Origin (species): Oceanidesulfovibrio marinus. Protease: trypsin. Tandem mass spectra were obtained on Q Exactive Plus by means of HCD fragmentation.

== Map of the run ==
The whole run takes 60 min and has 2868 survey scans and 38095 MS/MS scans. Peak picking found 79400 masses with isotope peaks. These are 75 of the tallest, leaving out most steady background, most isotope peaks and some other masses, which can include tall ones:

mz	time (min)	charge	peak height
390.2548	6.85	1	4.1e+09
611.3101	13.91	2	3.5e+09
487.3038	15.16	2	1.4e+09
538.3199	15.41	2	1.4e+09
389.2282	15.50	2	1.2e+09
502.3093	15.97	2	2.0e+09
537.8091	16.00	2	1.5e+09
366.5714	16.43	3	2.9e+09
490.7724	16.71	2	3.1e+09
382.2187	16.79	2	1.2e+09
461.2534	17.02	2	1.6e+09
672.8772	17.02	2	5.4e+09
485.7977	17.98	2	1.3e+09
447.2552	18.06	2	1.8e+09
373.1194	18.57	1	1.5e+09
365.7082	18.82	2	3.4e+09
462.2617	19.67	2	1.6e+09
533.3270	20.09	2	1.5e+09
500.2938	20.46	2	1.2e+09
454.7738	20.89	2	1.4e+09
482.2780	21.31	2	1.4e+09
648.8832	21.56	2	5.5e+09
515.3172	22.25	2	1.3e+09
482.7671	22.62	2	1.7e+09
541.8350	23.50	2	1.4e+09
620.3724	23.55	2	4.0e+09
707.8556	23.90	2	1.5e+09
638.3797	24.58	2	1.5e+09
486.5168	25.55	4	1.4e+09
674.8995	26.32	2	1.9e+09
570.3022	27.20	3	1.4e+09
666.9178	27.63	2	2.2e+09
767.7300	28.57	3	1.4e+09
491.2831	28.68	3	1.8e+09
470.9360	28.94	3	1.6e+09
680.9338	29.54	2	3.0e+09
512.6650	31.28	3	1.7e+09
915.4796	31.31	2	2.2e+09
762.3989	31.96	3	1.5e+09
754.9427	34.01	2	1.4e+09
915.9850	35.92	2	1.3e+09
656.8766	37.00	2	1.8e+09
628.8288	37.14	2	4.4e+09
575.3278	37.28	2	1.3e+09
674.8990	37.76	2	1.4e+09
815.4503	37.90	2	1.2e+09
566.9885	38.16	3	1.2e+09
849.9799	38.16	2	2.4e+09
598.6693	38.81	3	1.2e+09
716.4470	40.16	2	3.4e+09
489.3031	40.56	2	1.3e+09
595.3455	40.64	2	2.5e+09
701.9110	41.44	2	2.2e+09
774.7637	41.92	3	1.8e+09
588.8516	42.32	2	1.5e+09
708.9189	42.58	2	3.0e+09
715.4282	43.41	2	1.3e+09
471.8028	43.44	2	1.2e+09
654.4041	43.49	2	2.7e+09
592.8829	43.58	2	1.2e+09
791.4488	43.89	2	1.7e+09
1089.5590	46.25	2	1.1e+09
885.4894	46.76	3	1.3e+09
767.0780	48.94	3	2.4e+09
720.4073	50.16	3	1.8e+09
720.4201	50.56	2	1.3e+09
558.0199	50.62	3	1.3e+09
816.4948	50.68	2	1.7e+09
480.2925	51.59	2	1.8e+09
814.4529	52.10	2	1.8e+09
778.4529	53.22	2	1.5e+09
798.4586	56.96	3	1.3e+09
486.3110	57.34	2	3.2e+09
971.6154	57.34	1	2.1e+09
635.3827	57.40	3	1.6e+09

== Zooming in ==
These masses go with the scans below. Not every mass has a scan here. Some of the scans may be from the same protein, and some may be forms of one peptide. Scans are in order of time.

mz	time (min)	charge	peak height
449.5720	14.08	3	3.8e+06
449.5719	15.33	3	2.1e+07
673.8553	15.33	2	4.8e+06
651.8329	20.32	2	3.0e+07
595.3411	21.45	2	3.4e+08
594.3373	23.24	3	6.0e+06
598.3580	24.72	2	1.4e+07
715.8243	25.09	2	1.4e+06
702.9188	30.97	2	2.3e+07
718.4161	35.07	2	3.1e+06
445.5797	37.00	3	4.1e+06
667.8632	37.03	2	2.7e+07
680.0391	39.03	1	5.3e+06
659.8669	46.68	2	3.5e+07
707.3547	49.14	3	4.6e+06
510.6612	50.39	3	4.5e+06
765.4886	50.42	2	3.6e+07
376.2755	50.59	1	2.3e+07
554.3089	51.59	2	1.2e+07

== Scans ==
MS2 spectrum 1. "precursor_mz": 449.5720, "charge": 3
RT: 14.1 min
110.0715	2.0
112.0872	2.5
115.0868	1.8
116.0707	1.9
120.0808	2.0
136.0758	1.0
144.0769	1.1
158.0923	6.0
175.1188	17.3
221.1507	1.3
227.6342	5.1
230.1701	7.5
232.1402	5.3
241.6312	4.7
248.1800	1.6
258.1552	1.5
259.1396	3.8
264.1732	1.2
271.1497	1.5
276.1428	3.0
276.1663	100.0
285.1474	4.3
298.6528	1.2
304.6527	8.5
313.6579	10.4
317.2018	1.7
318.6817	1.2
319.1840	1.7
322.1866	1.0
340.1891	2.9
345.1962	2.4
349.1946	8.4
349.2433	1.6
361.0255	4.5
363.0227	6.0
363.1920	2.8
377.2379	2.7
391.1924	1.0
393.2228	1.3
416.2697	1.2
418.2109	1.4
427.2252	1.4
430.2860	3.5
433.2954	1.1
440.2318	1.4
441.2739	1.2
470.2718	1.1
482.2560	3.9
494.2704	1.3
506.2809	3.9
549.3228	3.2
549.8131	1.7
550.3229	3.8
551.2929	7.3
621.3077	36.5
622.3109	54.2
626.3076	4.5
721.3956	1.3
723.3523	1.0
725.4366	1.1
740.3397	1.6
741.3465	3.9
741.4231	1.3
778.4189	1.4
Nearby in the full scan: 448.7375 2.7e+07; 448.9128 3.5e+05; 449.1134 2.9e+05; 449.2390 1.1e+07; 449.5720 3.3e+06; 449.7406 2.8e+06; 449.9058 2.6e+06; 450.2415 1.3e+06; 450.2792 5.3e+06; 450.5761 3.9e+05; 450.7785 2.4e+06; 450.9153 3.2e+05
Peaks accounted for: y1 +R (175.1188); y2 +F (322.1866); y3 +A (393.2228); y4 +T (494.2704); y5 +G (551.2929); y7 +VA (721.3956); y8 +G (778.4189); b1 +[+229.1629]-N[+0.9840] (345.1962); b2 +H (482.2560); b2 2+ (241.6312); b3 2+ +S (285.1474); b4 +G (626.3076); b4 2+ (313.6579); b5 2+ +V (363.1920); b7 2+ +AG (427.2252); y1-NH3 (158.0923); b3-H2O 2+ (276.1428); b4-H2O 2+ (304.6527); a1 (317.2018); imm(H) (110.0715); imm(R-NH3) (112.0872); imm(F) (120.0808); tag ion (230.1701)
Likeliest peptide: [+229.1629]-N[+0.9840]HSGVAGTAFR - confident, 99%

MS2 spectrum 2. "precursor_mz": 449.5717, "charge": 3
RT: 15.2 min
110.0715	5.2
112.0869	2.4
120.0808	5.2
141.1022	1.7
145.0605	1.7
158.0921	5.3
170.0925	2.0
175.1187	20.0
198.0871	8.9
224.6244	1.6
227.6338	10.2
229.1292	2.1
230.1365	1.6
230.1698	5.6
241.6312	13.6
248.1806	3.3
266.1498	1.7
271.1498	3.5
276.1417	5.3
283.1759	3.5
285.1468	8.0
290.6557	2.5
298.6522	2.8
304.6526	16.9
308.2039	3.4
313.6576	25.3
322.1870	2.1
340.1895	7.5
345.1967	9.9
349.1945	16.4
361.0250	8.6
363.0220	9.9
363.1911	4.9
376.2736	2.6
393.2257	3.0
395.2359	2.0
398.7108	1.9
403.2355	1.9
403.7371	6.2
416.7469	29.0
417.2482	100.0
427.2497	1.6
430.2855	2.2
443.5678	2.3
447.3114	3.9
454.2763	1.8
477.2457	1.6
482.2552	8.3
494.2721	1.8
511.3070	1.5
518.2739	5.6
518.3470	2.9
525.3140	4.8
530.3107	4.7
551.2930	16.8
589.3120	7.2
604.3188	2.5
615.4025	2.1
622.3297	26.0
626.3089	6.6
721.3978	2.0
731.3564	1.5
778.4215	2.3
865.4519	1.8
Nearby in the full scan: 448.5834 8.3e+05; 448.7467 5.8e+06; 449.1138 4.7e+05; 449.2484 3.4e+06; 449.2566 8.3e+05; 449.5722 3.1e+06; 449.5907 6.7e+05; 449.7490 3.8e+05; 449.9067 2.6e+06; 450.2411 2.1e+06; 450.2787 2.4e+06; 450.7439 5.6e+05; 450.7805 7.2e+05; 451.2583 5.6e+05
The same precursor as scan 1. Shared peaks include that scan's b5 2+, y1, y2, y3, y4, y5, y7 and y8.
Peaks accounted for: y1 +R (175.1187); y2 +F (322.1870); y3 +A (393.2257); y4 +T (494.2721); y5 +G (551.2930); y6 +A (622.3297); y7 +V (721.3978); y8 +G (778.4215); y9 +S (865.4519); b1 +[+229.1629]-N[+0.9840] (345.1967); b2 +H (482.2552); b2 2+ (241.6312); b3 2+ +S (285.1468); b4 +G (626.3089); b4 2+ (313.6576); b5 2+ +V (363.1911); b6 2+ +A (398.7108); y1-NH3 (158.0921); y4-NH3 (477.2457); y6-H2O (604.3188); b3-H2O 2+ (276.1417); b4-H2O 2+ (304.6526); prec-H2O 3+ (443.5678); internal SG (145.0605); imm(H) (110.0715); imm(R-NH3) (112.0869); imm(F) (120.0808); tag ion (230.1698)
Likeliest peptide: [+229.1629]-N[+0.9840]HSGVAGTAFR - confident, 99%

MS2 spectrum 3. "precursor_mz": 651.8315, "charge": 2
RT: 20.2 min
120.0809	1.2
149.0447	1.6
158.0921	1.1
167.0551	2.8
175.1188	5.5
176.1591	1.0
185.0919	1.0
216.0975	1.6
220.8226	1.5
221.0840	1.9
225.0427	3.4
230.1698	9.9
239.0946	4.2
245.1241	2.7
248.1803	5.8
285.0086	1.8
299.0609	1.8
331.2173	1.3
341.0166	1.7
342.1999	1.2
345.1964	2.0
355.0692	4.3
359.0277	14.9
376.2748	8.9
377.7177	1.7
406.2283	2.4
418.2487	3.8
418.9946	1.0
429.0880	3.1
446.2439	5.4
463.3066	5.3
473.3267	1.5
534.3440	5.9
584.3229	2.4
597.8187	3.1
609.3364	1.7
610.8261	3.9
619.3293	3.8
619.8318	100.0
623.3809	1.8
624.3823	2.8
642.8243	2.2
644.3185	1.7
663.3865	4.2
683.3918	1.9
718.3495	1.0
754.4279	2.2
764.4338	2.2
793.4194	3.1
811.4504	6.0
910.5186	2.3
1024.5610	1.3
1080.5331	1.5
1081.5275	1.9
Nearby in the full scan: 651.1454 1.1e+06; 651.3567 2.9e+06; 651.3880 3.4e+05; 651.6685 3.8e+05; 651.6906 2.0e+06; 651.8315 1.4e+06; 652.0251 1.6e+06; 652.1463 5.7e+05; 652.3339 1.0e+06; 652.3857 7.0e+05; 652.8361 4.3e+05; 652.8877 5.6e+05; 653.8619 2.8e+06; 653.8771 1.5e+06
Peaks accounted for: y1 +R (175.1188); y5 (609.3364); b1 +[+229.1629]-T (331.2173); b2 +D (446.2439); y1-NH3 (158.0921); y2-NH3 (245.1241); y7-CH4SO (793.4194); a2 (418.2487); prec-CH4SO 2+ (619.8318); prec-H2O 2+ (642.8243); imm(F) (120.0809); tag ion (230.1698)
Likeliest peptide: [+229.1629]-TDM[+15.9949]TFTVSR - probable, 90%

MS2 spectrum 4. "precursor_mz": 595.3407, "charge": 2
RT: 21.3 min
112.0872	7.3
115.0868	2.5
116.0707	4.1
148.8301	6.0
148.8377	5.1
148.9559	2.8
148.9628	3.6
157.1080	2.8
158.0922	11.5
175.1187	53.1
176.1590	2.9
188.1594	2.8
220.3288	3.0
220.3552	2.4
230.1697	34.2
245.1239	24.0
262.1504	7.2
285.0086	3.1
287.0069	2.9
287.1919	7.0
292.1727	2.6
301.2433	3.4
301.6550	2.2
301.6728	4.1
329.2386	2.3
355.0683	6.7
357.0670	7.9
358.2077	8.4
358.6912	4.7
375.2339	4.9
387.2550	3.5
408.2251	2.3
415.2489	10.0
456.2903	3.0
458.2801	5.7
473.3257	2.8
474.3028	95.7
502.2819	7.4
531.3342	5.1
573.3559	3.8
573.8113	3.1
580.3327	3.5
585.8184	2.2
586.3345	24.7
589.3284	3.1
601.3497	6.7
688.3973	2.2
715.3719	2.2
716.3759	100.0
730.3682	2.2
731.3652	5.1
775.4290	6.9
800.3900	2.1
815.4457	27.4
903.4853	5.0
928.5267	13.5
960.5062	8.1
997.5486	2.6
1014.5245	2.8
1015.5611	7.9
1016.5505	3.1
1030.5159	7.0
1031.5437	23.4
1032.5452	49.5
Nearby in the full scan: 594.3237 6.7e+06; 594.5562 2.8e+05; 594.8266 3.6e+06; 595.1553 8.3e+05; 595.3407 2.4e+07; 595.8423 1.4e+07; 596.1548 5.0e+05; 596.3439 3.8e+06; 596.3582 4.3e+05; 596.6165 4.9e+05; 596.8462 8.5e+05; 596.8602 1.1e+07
Peaks accounted for: y1 +R (175.1187); y2 +S (262.1504); y3 +L (375.2339); y4 +V (474.3028); y5 +D (589.3284); y6 +V (688.3973); y7 +S (775.4290); y8 +Q (903.4853); b1 +[+229.1629]-G (287.1919); b2 +Q (415.2489); b3 +S (502.2819); b4 +V (601.3497); b5 +D (716.3759); b6 +V (815.4457); b7 +L (928.5267); b8 +S (1015.5611); y1-H2O (157.1080); y1-NH3 (158.0922); y2-NH3 (245.1239); y3-NH3 (358.2077); y4-H2O (456.2903); b8-H2O (997.5486); a2 (387.2550); a4 (573.3559); prec-H2O 2+ (586.3345); imm(R-NH3) (112.0872); tag ion (230.1697)
Likeliest peptide: [+229.1629]-GQSVDVLSR - confident, 99%

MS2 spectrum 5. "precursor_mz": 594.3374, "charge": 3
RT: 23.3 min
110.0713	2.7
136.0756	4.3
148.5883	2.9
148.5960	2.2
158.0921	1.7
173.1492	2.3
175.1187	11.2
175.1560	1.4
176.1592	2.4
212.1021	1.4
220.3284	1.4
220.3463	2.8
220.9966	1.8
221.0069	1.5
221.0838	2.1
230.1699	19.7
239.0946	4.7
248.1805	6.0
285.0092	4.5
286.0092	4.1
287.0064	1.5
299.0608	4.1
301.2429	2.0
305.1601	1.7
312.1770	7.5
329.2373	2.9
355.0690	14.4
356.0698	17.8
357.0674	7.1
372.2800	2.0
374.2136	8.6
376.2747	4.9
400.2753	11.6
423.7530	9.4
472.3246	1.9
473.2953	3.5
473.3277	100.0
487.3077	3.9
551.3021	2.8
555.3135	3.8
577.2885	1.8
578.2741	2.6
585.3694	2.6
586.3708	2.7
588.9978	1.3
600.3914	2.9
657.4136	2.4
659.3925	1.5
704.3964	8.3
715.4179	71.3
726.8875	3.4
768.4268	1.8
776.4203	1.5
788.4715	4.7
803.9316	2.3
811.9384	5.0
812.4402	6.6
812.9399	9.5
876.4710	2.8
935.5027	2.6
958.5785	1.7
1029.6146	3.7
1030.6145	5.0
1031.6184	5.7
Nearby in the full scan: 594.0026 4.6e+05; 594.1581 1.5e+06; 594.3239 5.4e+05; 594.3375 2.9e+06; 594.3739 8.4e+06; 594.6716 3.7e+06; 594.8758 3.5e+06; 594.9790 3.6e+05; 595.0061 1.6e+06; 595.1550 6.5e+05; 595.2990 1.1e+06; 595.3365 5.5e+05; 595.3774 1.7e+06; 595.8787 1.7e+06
Peaks accounted for: y1 +R (175.1187); y3 +QA (374.2136); y5 2+ +K[+229.1629]D (423.7530); y11 2+ (726.8875); b1 +[+229.1629]-V (329.2373); b3 +SG (473.2953); b4 +I (586.3708); b5 +A (657.4136); b7 +YD (935.5027); b9 2+ +K[+229.1629]D (704.3964); b10 2+ +Q (768.4268); y1-NH3 (158.0921); a1 (301.2429); imm(Y) (136.0756); tag ion (230.1699)
Likeliest peptide: [+229.1629]-VSGIAYDK[+229.1629]DQAR - confident, 99%

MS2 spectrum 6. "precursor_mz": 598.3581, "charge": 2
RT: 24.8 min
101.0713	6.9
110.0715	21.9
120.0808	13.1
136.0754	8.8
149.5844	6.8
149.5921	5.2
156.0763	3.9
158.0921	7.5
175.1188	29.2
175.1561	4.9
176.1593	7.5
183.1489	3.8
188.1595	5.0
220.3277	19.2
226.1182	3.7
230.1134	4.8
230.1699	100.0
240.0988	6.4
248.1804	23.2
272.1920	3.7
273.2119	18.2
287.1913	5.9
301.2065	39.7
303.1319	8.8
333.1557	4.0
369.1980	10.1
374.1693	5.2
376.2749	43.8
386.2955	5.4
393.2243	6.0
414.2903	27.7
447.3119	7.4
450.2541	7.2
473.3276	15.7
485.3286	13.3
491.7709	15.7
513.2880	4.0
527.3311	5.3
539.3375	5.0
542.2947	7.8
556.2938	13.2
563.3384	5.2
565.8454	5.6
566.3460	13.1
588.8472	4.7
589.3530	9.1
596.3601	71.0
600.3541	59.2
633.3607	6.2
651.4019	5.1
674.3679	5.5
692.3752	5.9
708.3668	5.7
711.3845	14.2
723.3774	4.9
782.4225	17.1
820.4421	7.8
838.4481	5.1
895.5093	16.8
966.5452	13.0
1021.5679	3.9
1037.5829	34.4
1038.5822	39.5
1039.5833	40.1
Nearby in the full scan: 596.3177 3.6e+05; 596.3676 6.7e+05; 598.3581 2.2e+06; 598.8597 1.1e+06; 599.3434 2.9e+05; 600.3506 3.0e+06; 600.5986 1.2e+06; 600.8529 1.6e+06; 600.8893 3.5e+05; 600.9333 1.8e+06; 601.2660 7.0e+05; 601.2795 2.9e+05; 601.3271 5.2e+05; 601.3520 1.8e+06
Peaks accounted for: y1 +K[+229.1629] (376.2749); y2 +Y (539.3375); y3 +G (596.3601); y4 +D (711.3845); y5 +A (782.4225); y6 +L (895.5093); b1 +[+229.1629]-A (301.2065); b2 +L (414.2903); b3 +A (485.3286); b4 +D (600.3541); b6 +GY (820.4421); a1 (273.2119); a2 (386.2955); prec-H2O 2+ (589.3530); imm(Y) (136.0754); tag ion (230.1699)
Likeliest peptide: [+229.1629]-ALADGYK[+229.1629] - confident, 99%

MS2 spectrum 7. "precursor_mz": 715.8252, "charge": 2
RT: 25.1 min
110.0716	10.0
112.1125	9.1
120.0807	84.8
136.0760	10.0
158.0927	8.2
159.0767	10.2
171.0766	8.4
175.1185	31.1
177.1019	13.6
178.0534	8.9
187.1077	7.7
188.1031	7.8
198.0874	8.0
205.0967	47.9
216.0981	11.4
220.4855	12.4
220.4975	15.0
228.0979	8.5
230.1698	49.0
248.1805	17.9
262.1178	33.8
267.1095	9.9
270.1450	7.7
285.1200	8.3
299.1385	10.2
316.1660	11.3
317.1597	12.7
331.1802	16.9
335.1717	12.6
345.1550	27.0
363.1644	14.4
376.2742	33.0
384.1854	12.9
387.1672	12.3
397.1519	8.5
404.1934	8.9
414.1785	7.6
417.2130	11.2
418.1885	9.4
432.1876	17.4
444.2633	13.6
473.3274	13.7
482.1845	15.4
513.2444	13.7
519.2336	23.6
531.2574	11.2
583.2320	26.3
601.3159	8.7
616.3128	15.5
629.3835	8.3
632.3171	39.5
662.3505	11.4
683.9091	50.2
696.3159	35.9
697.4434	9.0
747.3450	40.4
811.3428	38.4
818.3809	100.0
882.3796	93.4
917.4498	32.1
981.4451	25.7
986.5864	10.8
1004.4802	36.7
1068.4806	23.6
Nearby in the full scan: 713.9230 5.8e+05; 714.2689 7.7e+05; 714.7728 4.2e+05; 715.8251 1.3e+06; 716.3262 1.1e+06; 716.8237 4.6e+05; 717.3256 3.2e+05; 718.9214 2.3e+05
Peaks accounted for: y1 +R (175.1185); y3 +C[+57.0215]M[+15.9949] (482.1845); y4 +T (583.2320); y5 +L (696.3159); y6 +D (811.3428); y7 +A (882.3796); y8 +V (981.4451); y9 +S (1068.4806); b2 +FG (205.0967); b3 +G (262.1178); b4 +T (363.1644); y1-NH3 (158.0927); y3-CH4SO (418.1885); y4-CH4SO (519.2336); y5-CH4SO (632.3171); y6-CH4SO (747.3450); y7-CH4SO (818.3809); y8-CH4SO (917.4498); y9-CH4SO (1004.4802); b4-H2O (345.1550); b5-H2O (432.1876); b6-H2O (531.2574); a2 (177.1019); a4 (335.1717); internal GT (159.0767); internal SV (187.1077); internal GGT-H2O (198.0874); internal GGT (216.0981); imm(F) (120.0807)
Likeliest peptide: FGGTSVADLTC[+57.0215]M[+15.9949]R - confident, 99%

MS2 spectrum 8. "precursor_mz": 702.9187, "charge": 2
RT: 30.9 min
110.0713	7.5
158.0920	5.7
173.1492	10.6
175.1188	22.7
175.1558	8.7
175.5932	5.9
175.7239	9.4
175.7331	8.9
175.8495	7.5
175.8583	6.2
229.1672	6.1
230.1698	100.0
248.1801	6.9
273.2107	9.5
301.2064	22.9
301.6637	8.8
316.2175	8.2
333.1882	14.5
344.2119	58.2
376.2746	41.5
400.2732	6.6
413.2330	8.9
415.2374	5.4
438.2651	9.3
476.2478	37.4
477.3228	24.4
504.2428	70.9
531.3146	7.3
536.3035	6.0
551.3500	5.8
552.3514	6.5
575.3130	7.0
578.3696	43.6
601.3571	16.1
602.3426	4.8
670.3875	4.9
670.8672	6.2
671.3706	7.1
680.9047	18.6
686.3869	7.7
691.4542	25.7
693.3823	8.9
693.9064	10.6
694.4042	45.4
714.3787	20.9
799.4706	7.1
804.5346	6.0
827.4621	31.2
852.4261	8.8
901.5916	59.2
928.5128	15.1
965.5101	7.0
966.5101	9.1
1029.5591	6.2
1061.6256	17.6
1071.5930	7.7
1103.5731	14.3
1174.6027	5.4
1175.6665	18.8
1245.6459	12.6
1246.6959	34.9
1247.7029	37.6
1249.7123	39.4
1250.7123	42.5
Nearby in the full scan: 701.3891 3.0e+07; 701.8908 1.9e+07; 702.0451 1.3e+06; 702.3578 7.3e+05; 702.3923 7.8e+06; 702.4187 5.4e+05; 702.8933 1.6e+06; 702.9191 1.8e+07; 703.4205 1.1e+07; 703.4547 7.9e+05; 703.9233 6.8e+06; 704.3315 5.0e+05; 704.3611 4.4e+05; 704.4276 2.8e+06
Peaks accounted for: y1 +K[+229.1629] (376.2746); y2 +T (477.3228); y3 +T (578.3696); y4 +L (691.4542); y5 +L (804.5346); y6 +P (901.5916); y7 +C[+57.0215] (1061.6256); y7 2+ (531.3146); b1 +[+229.1629]-N (344.2119); b2 +C[+57.0215] (504.2428); b4 +PL (714.3787); b5 +L (827.4621); b6 +T (928.5128); b7 +T (1029.5591); a1 (316.2175); a2 (476.2478); a4 (686.3869); a5 (799.4706); prec-H2O 2+ (693.9064); prec-NH3 2+ (694.4042); tag ion (230.1698)
Likeliest peptide: [+229.1629]-NC[+57.0215]PLLTTK[+229.1629] - confident, 99%

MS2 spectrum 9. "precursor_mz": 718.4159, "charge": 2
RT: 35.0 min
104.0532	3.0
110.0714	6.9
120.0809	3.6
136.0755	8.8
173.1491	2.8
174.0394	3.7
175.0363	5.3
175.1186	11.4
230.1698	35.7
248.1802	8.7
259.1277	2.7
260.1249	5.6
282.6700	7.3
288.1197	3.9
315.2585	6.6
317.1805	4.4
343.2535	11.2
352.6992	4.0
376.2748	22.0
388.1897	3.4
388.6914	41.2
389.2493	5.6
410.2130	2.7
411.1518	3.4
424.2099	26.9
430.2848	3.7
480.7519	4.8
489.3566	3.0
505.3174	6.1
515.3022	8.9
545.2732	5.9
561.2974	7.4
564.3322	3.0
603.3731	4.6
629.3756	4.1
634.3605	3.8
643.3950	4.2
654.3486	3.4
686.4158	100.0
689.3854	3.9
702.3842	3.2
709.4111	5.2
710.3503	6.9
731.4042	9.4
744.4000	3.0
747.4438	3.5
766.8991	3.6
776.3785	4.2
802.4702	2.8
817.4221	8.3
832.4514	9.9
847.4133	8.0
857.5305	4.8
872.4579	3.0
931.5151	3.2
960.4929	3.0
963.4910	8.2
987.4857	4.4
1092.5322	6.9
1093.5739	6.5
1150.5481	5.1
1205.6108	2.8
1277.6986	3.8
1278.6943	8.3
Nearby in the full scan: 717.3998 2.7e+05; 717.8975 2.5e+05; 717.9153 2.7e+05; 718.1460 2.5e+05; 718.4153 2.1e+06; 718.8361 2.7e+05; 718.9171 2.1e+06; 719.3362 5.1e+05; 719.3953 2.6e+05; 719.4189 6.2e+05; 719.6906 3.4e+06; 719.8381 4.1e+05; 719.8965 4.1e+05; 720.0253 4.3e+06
Peaks accounted for: y1 +K[+229.1629] (376.2748); y2 +E (505.3174); y3 +E (634.3605); y4 +I (747.4438); y7 +SC[+57.0215]V (1093.5739); b1 +[+229.1629]-I (343.2535); b2 +S (430.2848); b4 +C[+57.0215]V (689.3854); b5 +I (802.4702); b6 +E (931.5151); a1 (315.2585); prec-H2O 2+ (709.4111); tag ion (230.1698)
Likeliest peptide: [+229.1629]-ISC[+57.0215]VIEEK[+229.1629] - probable, 90%

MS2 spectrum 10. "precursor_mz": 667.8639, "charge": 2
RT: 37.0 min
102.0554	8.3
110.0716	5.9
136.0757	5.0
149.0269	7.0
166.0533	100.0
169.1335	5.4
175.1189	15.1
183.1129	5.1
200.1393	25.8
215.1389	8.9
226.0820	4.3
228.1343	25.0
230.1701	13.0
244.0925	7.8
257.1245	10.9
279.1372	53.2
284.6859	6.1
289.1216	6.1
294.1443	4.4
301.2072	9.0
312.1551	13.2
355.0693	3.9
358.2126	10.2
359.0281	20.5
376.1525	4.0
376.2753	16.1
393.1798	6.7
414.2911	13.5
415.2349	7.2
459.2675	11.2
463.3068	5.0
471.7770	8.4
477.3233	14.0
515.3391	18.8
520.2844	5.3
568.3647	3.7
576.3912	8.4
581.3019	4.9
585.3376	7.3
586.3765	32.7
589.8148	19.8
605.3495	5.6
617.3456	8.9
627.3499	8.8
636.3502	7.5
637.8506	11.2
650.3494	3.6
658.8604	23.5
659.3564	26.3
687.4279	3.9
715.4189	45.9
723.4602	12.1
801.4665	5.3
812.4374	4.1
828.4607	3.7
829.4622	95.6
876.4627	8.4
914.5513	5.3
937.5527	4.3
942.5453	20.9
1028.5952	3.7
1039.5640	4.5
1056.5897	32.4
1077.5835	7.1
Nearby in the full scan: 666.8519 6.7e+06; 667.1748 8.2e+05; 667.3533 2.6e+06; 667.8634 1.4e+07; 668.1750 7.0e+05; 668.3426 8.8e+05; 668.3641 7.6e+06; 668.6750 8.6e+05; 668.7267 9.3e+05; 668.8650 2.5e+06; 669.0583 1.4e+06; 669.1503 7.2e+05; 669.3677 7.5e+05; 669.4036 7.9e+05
Peaks accounted for: y1 +M[+15.9949] (166.0533); y2 +I (279.1372); y3 +N (393.1798); b1 +[+229.1629]-A (301.2072); b2 +L (414.2911); b3 +T (515.3391); b4 +A (586.3765); b5 +E (715.4189); b6 +N (829.4622); b7 +I (942.5453); b8 +N (1056.5897); y2-CH4SO (215.1389); y3-NH3 (376.1525); b4-H2O (568.3647); b6-NH3 (812.4374); b8-NH3 (1039.5640); a5 (687.4279); a6 (801.4665); a7 (914.5513); a8 (1028.5952); prec-H2O 2+ (658.8604); prec-NH3 2+ (659.3564); internal NI-CO (200.1393); internal EN-H2O (226.0820); internal NI (228.1343); internal EN (244.0925); imm(E) (102.0554); tag ion (230.1701)
Likeliest peptide: [+229.1629]-ALTAENINIM[+15.9949] - confident, 99%

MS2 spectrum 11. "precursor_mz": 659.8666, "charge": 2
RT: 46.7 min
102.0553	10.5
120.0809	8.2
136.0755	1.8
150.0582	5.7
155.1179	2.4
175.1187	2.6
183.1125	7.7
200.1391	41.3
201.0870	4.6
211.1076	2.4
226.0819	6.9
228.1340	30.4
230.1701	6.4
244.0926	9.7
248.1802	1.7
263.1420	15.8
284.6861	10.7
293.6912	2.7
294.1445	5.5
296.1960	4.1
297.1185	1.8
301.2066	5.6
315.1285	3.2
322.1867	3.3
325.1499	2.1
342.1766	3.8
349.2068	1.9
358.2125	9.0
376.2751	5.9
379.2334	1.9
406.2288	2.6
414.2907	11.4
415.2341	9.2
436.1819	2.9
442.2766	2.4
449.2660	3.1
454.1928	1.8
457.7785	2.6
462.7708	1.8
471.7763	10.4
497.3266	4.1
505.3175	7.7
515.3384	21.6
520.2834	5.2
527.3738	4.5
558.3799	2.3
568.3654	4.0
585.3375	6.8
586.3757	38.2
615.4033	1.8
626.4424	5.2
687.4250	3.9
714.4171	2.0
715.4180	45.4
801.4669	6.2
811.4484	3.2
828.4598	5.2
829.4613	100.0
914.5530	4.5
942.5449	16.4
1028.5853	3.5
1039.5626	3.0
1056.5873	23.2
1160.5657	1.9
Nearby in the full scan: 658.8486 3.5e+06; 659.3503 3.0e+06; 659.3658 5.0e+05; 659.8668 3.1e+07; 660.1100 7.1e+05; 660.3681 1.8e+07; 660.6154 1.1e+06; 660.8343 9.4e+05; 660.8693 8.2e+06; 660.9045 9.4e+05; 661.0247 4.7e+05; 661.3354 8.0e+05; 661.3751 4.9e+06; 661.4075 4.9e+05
Compared with scan 10, the neutral mass is about 15.99 Da lighter. Recurring here: scan 10's b1, b2, b3, b4, b5, b6, b7 and b8. Shifted by that mass: scan 10's y1 to 150.0582, y2 to 263.1420.
Peaks accounted for: y1 +M (150.0582); y2 +I (263.1420); b1 +[+229.1629]-A (301.2066); b2 +L (414.2907); b3 +T (515.3384); b4 +A (586.3757); b5 +E (715.4180); b6 +N (829.4613); b7 +I (942.5449); b8 +N (1056.5873); b3-H2O (497.3266); b4-H2O (568.3654); b6-H2O (811.4484); b8-NH3 (1039.5626); a4 (558.3799); a5 (687.4250); a6 (801.4669); a7 (914.5530); internal NI-CO (200.1391); internal AE (201.0870); internal EN-H2O (226.0819); internal NI (228.1340); internal EN (244.0926); internal AEN-H2O (297.1185); internal AEN (315.1285); internal NIN (342.1766); imm(E) (102.0553); tag ion (230.1701)
Likeliest peptide: [+229.1629]-ALTAENINIM - confident, 99%

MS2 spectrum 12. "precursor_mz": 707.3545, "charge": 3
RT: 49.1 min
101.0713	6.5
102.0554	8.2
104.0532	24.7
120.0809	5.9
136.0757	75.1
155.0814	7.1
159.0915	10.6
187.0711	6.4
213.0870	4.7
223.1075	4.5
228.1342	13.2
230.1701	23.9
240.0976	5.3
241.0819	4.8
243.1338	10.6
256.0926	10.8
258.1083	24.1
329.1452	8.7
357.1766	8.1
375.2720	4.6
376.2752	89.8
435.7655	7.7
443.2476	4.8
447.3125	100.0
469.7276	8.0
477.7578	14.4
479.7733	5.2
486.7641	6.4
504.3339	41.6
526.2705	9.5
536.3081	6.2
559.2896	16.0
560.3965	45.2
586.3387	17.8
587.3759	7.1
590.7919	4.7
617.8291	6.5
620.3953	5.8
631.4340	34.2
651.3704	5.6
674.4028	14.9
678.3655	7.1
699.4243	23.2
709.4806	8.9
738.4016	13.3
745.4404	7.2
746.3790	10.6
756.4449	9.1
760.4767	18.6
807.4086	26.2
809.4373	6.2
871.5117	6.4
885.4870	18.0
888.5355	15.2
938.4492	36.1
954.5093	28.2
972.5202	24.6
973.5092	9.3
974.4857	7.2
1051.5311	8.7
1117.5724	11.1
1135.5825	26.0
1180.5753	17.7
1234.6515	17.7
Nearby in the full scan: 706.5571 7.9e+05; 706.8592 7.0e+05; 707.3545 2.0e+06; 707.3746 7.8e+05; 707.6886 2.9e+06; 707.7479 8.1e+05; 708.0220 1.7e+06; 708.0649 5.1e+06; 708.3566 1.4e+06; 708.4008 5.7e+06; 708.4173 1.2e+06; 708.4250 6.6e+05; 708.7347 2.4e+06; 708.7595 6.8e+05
Peaks accounted for: y1 +K[+229.1629] (376.2752); y2 +A (447.3125); y3 +G (504.3339); y4 +M[+15.9949] (651.3704); y5 +S (738.4016); y6 +A (809.4373); b4 (678.3655); b5 +E (807.4086); b6 +M (938.4492); b7 +L (1051.5311); b8 +E (1180.5753); y5-CH4SO (674.4028); y6-CH4SO (745.4404); internal LE (243.1338); imm(E) (102.0554); imm(M) (104.0532); imm(Y) (136.0757); tag ion (230.1701)
Likeliest peptide: [+229.1629]-VAYDEMLEMASM[+15.9949]GAK[+229.1629] - confident, 99%

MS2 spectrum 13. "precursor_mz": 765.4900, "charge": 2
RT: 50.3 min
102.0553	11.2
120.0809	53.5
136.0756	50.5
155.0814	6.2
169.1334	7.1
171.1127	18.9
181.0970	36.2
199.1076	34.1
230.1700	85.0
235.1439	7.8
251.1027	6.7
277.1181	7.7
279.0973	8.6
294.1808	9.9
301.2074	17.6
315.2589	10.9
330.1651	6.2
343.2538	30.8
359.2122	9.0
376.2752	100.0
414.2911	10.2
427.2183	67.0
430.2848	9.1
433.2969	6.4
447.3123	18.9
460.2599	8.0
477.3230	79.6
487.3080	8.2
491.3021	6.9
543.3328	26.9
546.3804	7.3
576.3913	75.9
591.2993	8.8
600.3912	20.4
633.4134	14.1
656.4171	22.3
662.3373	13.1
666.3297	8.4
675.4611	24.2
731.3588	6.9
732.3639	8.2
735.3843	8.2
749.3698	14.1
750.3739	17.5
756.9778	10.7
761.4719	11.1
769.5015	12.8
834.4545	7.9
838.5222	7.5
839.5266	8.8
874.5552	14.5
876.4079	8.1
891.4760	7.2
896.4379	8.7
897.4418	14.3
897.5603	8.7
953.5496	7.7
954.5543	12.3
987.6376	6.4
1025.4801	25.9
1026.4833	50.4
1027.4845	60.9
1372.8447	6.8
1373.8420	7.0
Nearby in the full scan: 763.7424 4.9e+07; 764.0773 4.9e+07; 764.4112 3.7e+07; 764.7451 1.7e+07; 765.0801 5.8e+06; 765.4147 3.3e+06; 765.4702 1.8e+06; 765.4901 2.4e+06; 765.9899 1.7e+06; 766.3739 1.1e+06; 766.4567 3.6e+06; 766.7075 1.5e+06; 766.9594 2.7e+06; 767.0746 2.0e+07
Peaks accounted for: y1 +K[+229.1629] (376.2752); y2 +A (447.3123); y3 +V (546.3804); y4 +S (633.4134); y5 +Q (761.4719); y6 +L (874.5552); y7 +I (987.6376); b1 +[+229.1629]-A (301.2074); b2 +L (414.2911); b3 +E (543.3328); b4 +I (656.4171); b5 +L (769.5015); b6 +Q (897.5603); y2-NH3 (430.2848); prec-NH3 2+ (756.9778); imm(E) (102.0553); tag ion (230.1700)
Likeliest peptide: [+229.1629]-ALEILQSVAK[+229.1629] - confident, 99%

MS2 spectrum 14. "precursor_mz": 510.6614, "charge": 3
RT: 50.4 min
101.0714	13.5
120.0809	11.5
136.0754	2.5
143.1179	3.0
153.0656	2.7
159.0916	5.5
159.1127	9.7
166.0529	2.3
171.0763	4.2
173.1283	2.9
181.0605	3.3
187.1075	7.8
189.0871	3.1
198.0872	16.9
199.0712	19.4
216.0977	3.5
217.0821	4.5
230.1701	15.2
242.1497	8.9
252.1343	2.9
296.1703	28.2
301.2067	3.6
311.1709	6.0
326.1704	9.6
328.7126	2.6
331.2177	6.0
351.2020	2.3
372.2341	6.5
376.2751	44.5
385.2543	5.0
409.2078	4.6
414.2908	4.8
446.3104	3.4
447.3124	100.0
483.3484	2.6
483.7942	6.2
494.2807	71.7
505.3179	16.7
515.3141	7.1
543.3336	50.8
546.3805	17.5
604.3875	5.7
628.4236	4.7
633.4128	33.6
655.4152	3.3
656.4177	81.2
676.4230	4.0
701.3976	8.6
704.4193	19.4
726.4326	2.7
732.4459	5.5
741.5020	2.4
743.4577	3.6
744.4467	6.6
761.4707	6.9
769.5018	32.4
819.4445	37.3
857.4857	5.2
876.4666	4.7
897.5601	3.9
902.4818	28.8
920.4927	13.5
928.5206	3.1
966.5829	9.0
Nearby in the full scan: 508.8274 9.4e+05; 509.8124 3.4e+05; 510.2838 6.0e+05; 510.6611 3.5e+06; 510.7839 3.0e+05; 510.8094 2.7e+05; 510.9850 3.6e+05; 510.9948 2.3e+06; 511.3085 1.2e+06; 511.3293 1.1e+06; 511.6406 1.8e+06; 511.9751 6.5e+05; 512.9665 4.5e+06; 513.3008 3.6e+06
Same neutral mass as scan 13, at another charge and at about the same time. Shared peaks include that scan's b4, b5, b6, y1, y2, y3, y4 and y5.
Peaks accounted for: y1 +K[+229.1629] (376.2751); y2 +A (447.3124); y3 +V (546.3805); y4 +S (633.4128); y5 +Q (761.4707); b1 +[+229.1629]-A (301.2067); b2 +L (414.2908); b3 +E (543.3336); b4 +I (656.4177); b5 +L (769.5018); b6 +Q (897.5601); y5-H2O (743.4577); y5-NH3 (744.4467); y5-H2O 2+ (372.2341); b7-H2O (966.5829); a4 (628.4236); a5 (741.5020); internal SV-CO (159.1127); internal SV (187.1075); internal QS-H2O (198.0872); internal QS (216.0977); internal LQ (242.1497); imm(Q) (101.0714); tag ion (230.1701)
Likeliest peptide: [+229.1629]-ALEILQSVAK[+229.1629] - confident, 99%

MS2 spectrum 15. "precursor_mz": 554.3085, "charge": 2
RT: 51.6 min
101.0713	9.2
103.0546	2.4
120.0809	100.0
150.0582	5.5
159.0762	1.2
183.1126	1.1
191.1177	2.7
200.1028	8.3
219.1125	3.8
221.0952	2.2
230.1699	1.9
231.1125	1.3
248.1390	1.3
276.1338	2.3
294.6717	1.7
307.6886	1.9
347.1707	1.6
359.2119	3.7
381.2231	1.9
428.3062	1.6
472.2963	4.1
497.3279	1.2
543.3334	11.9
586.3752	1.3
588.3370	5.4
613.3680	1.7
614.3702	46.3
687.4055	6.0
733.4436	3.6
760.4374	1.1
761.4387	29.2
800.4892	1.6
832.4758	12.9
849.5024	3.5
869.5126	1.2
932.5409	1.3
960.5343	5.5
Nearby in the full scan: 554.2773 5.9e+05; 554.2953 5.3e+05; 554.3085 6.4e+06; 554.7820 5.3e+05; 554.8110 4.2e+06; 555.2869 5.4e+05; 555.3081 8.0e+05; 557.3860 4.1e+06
Peaks accounted for: y1 +M (150.0582); y2 +A (221.0952); b2 +[+229.1629]-VV (428.3062); b3 +C[+57.0215] (588.3370); b4 +V (687.4055); b5 +L (800.4892); b6-H2O (869.5126); tag ion (230.1699)
Likeliest peptide: [+229.1629]-VVC[+57.0215]VLSAM - probable, 90%

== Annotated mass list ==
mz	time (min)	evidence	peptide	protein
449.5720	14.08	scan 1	[+229.1629]-N[+0.9840]HSGVAGTAFR	Aspartokinase (A0A6P1ZIJ9)
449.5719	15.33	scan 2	[+229.1629]-N[+0.9840]HSGVAGTAFR	Aspartokinase (A0A6P1ZIJ9)
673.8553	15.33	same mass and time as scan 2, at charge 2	[+229.1629]-N[+0.9840]HSGVAGTAFR	Aspartokinase (A0A6P1ZIJ9)
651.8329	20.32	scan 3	[+229.1629]-TDM[+15.9949]TFTVSR	Aspartokinase (A0A6P1ZIJ9)
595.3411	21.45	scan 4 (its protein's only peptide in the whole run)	[+229.1629]-GQSVDVLSR	SH3 domain-containing protein (A0ABX6NK61) (rests on one peptide)
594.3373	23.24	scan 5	[+229.1629]-VSGIAYDK[+229.1629]DQAR	Aspartokinase (A0A6P1ZIJ9)
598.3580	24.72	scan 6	[+229.1629]-ALADGYK[+229.1629]	Aspartokinase (A0A6P1ZIJ9)
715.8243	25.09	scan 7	FGGTSVADLTC[+57.0215]M[+15.9949]R	Aspartokinase (A0A6P1ZIJ9)
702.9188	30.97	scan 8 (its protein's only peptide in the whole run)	[+229.1629]-NC[+57.0215]PLLTTK[+229.1629]	Uncharacterized protein (A0A6P1ZE15) (rests on one peptide)
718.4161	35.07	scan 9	[+229.1629]-ISC[+57.0215]VIEEK[+229.1629]	Aspartokinase (A0A6P1ZIJ9)
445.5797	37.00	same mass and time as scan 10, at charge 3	[+229.1629]-ALTAENINIM[+15.9949]	Aspartokinase (A0A6P1ZIJ9)
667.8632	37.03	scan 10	[+229.1629]-ALTAENINIM[+15.9949]	Aspartokinase (A0A6P1ZIJ9)
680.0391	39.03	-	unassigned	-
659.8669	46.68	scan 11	[+229.1629]-ALTAENINIM	Aspartokinase (A0A6P1ZIJ9)
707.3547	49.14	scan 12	[+229.1629]-VAYDEMLEMASM[+15.9949]GAK[+229.1629]	Aspartokinase (A0A6P1ZIJ9)
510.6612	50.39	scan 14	[+229.1629]-ALEILQSVAK[+229.1629]	Aspartokinase (A0A6P1ZIJ9)
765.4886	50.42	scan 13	[+229.1629]-ALEILQSVAK[+229.1629]	Aspartokinase (A0A6P1ZIJ9)
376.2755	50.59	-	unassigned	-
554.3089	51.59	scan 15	[+229.1629]-VVC[+57.0215]VLSAM	Aspartokinase (A0A6P1ZIJ9)

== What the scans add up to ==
- Scans 1, 2, 3, 5, 6, 7, 9, 10, 11, 12, 13, 14 and 15: 10 peptides of Aspartokinase (DQK91_06760, A0A6P1ZIJ9). These scans cover residues 8-20, 29-43, 195-209, 252-263, 303-311, 317-326, 351-371 and 380-387 of its 409 residues.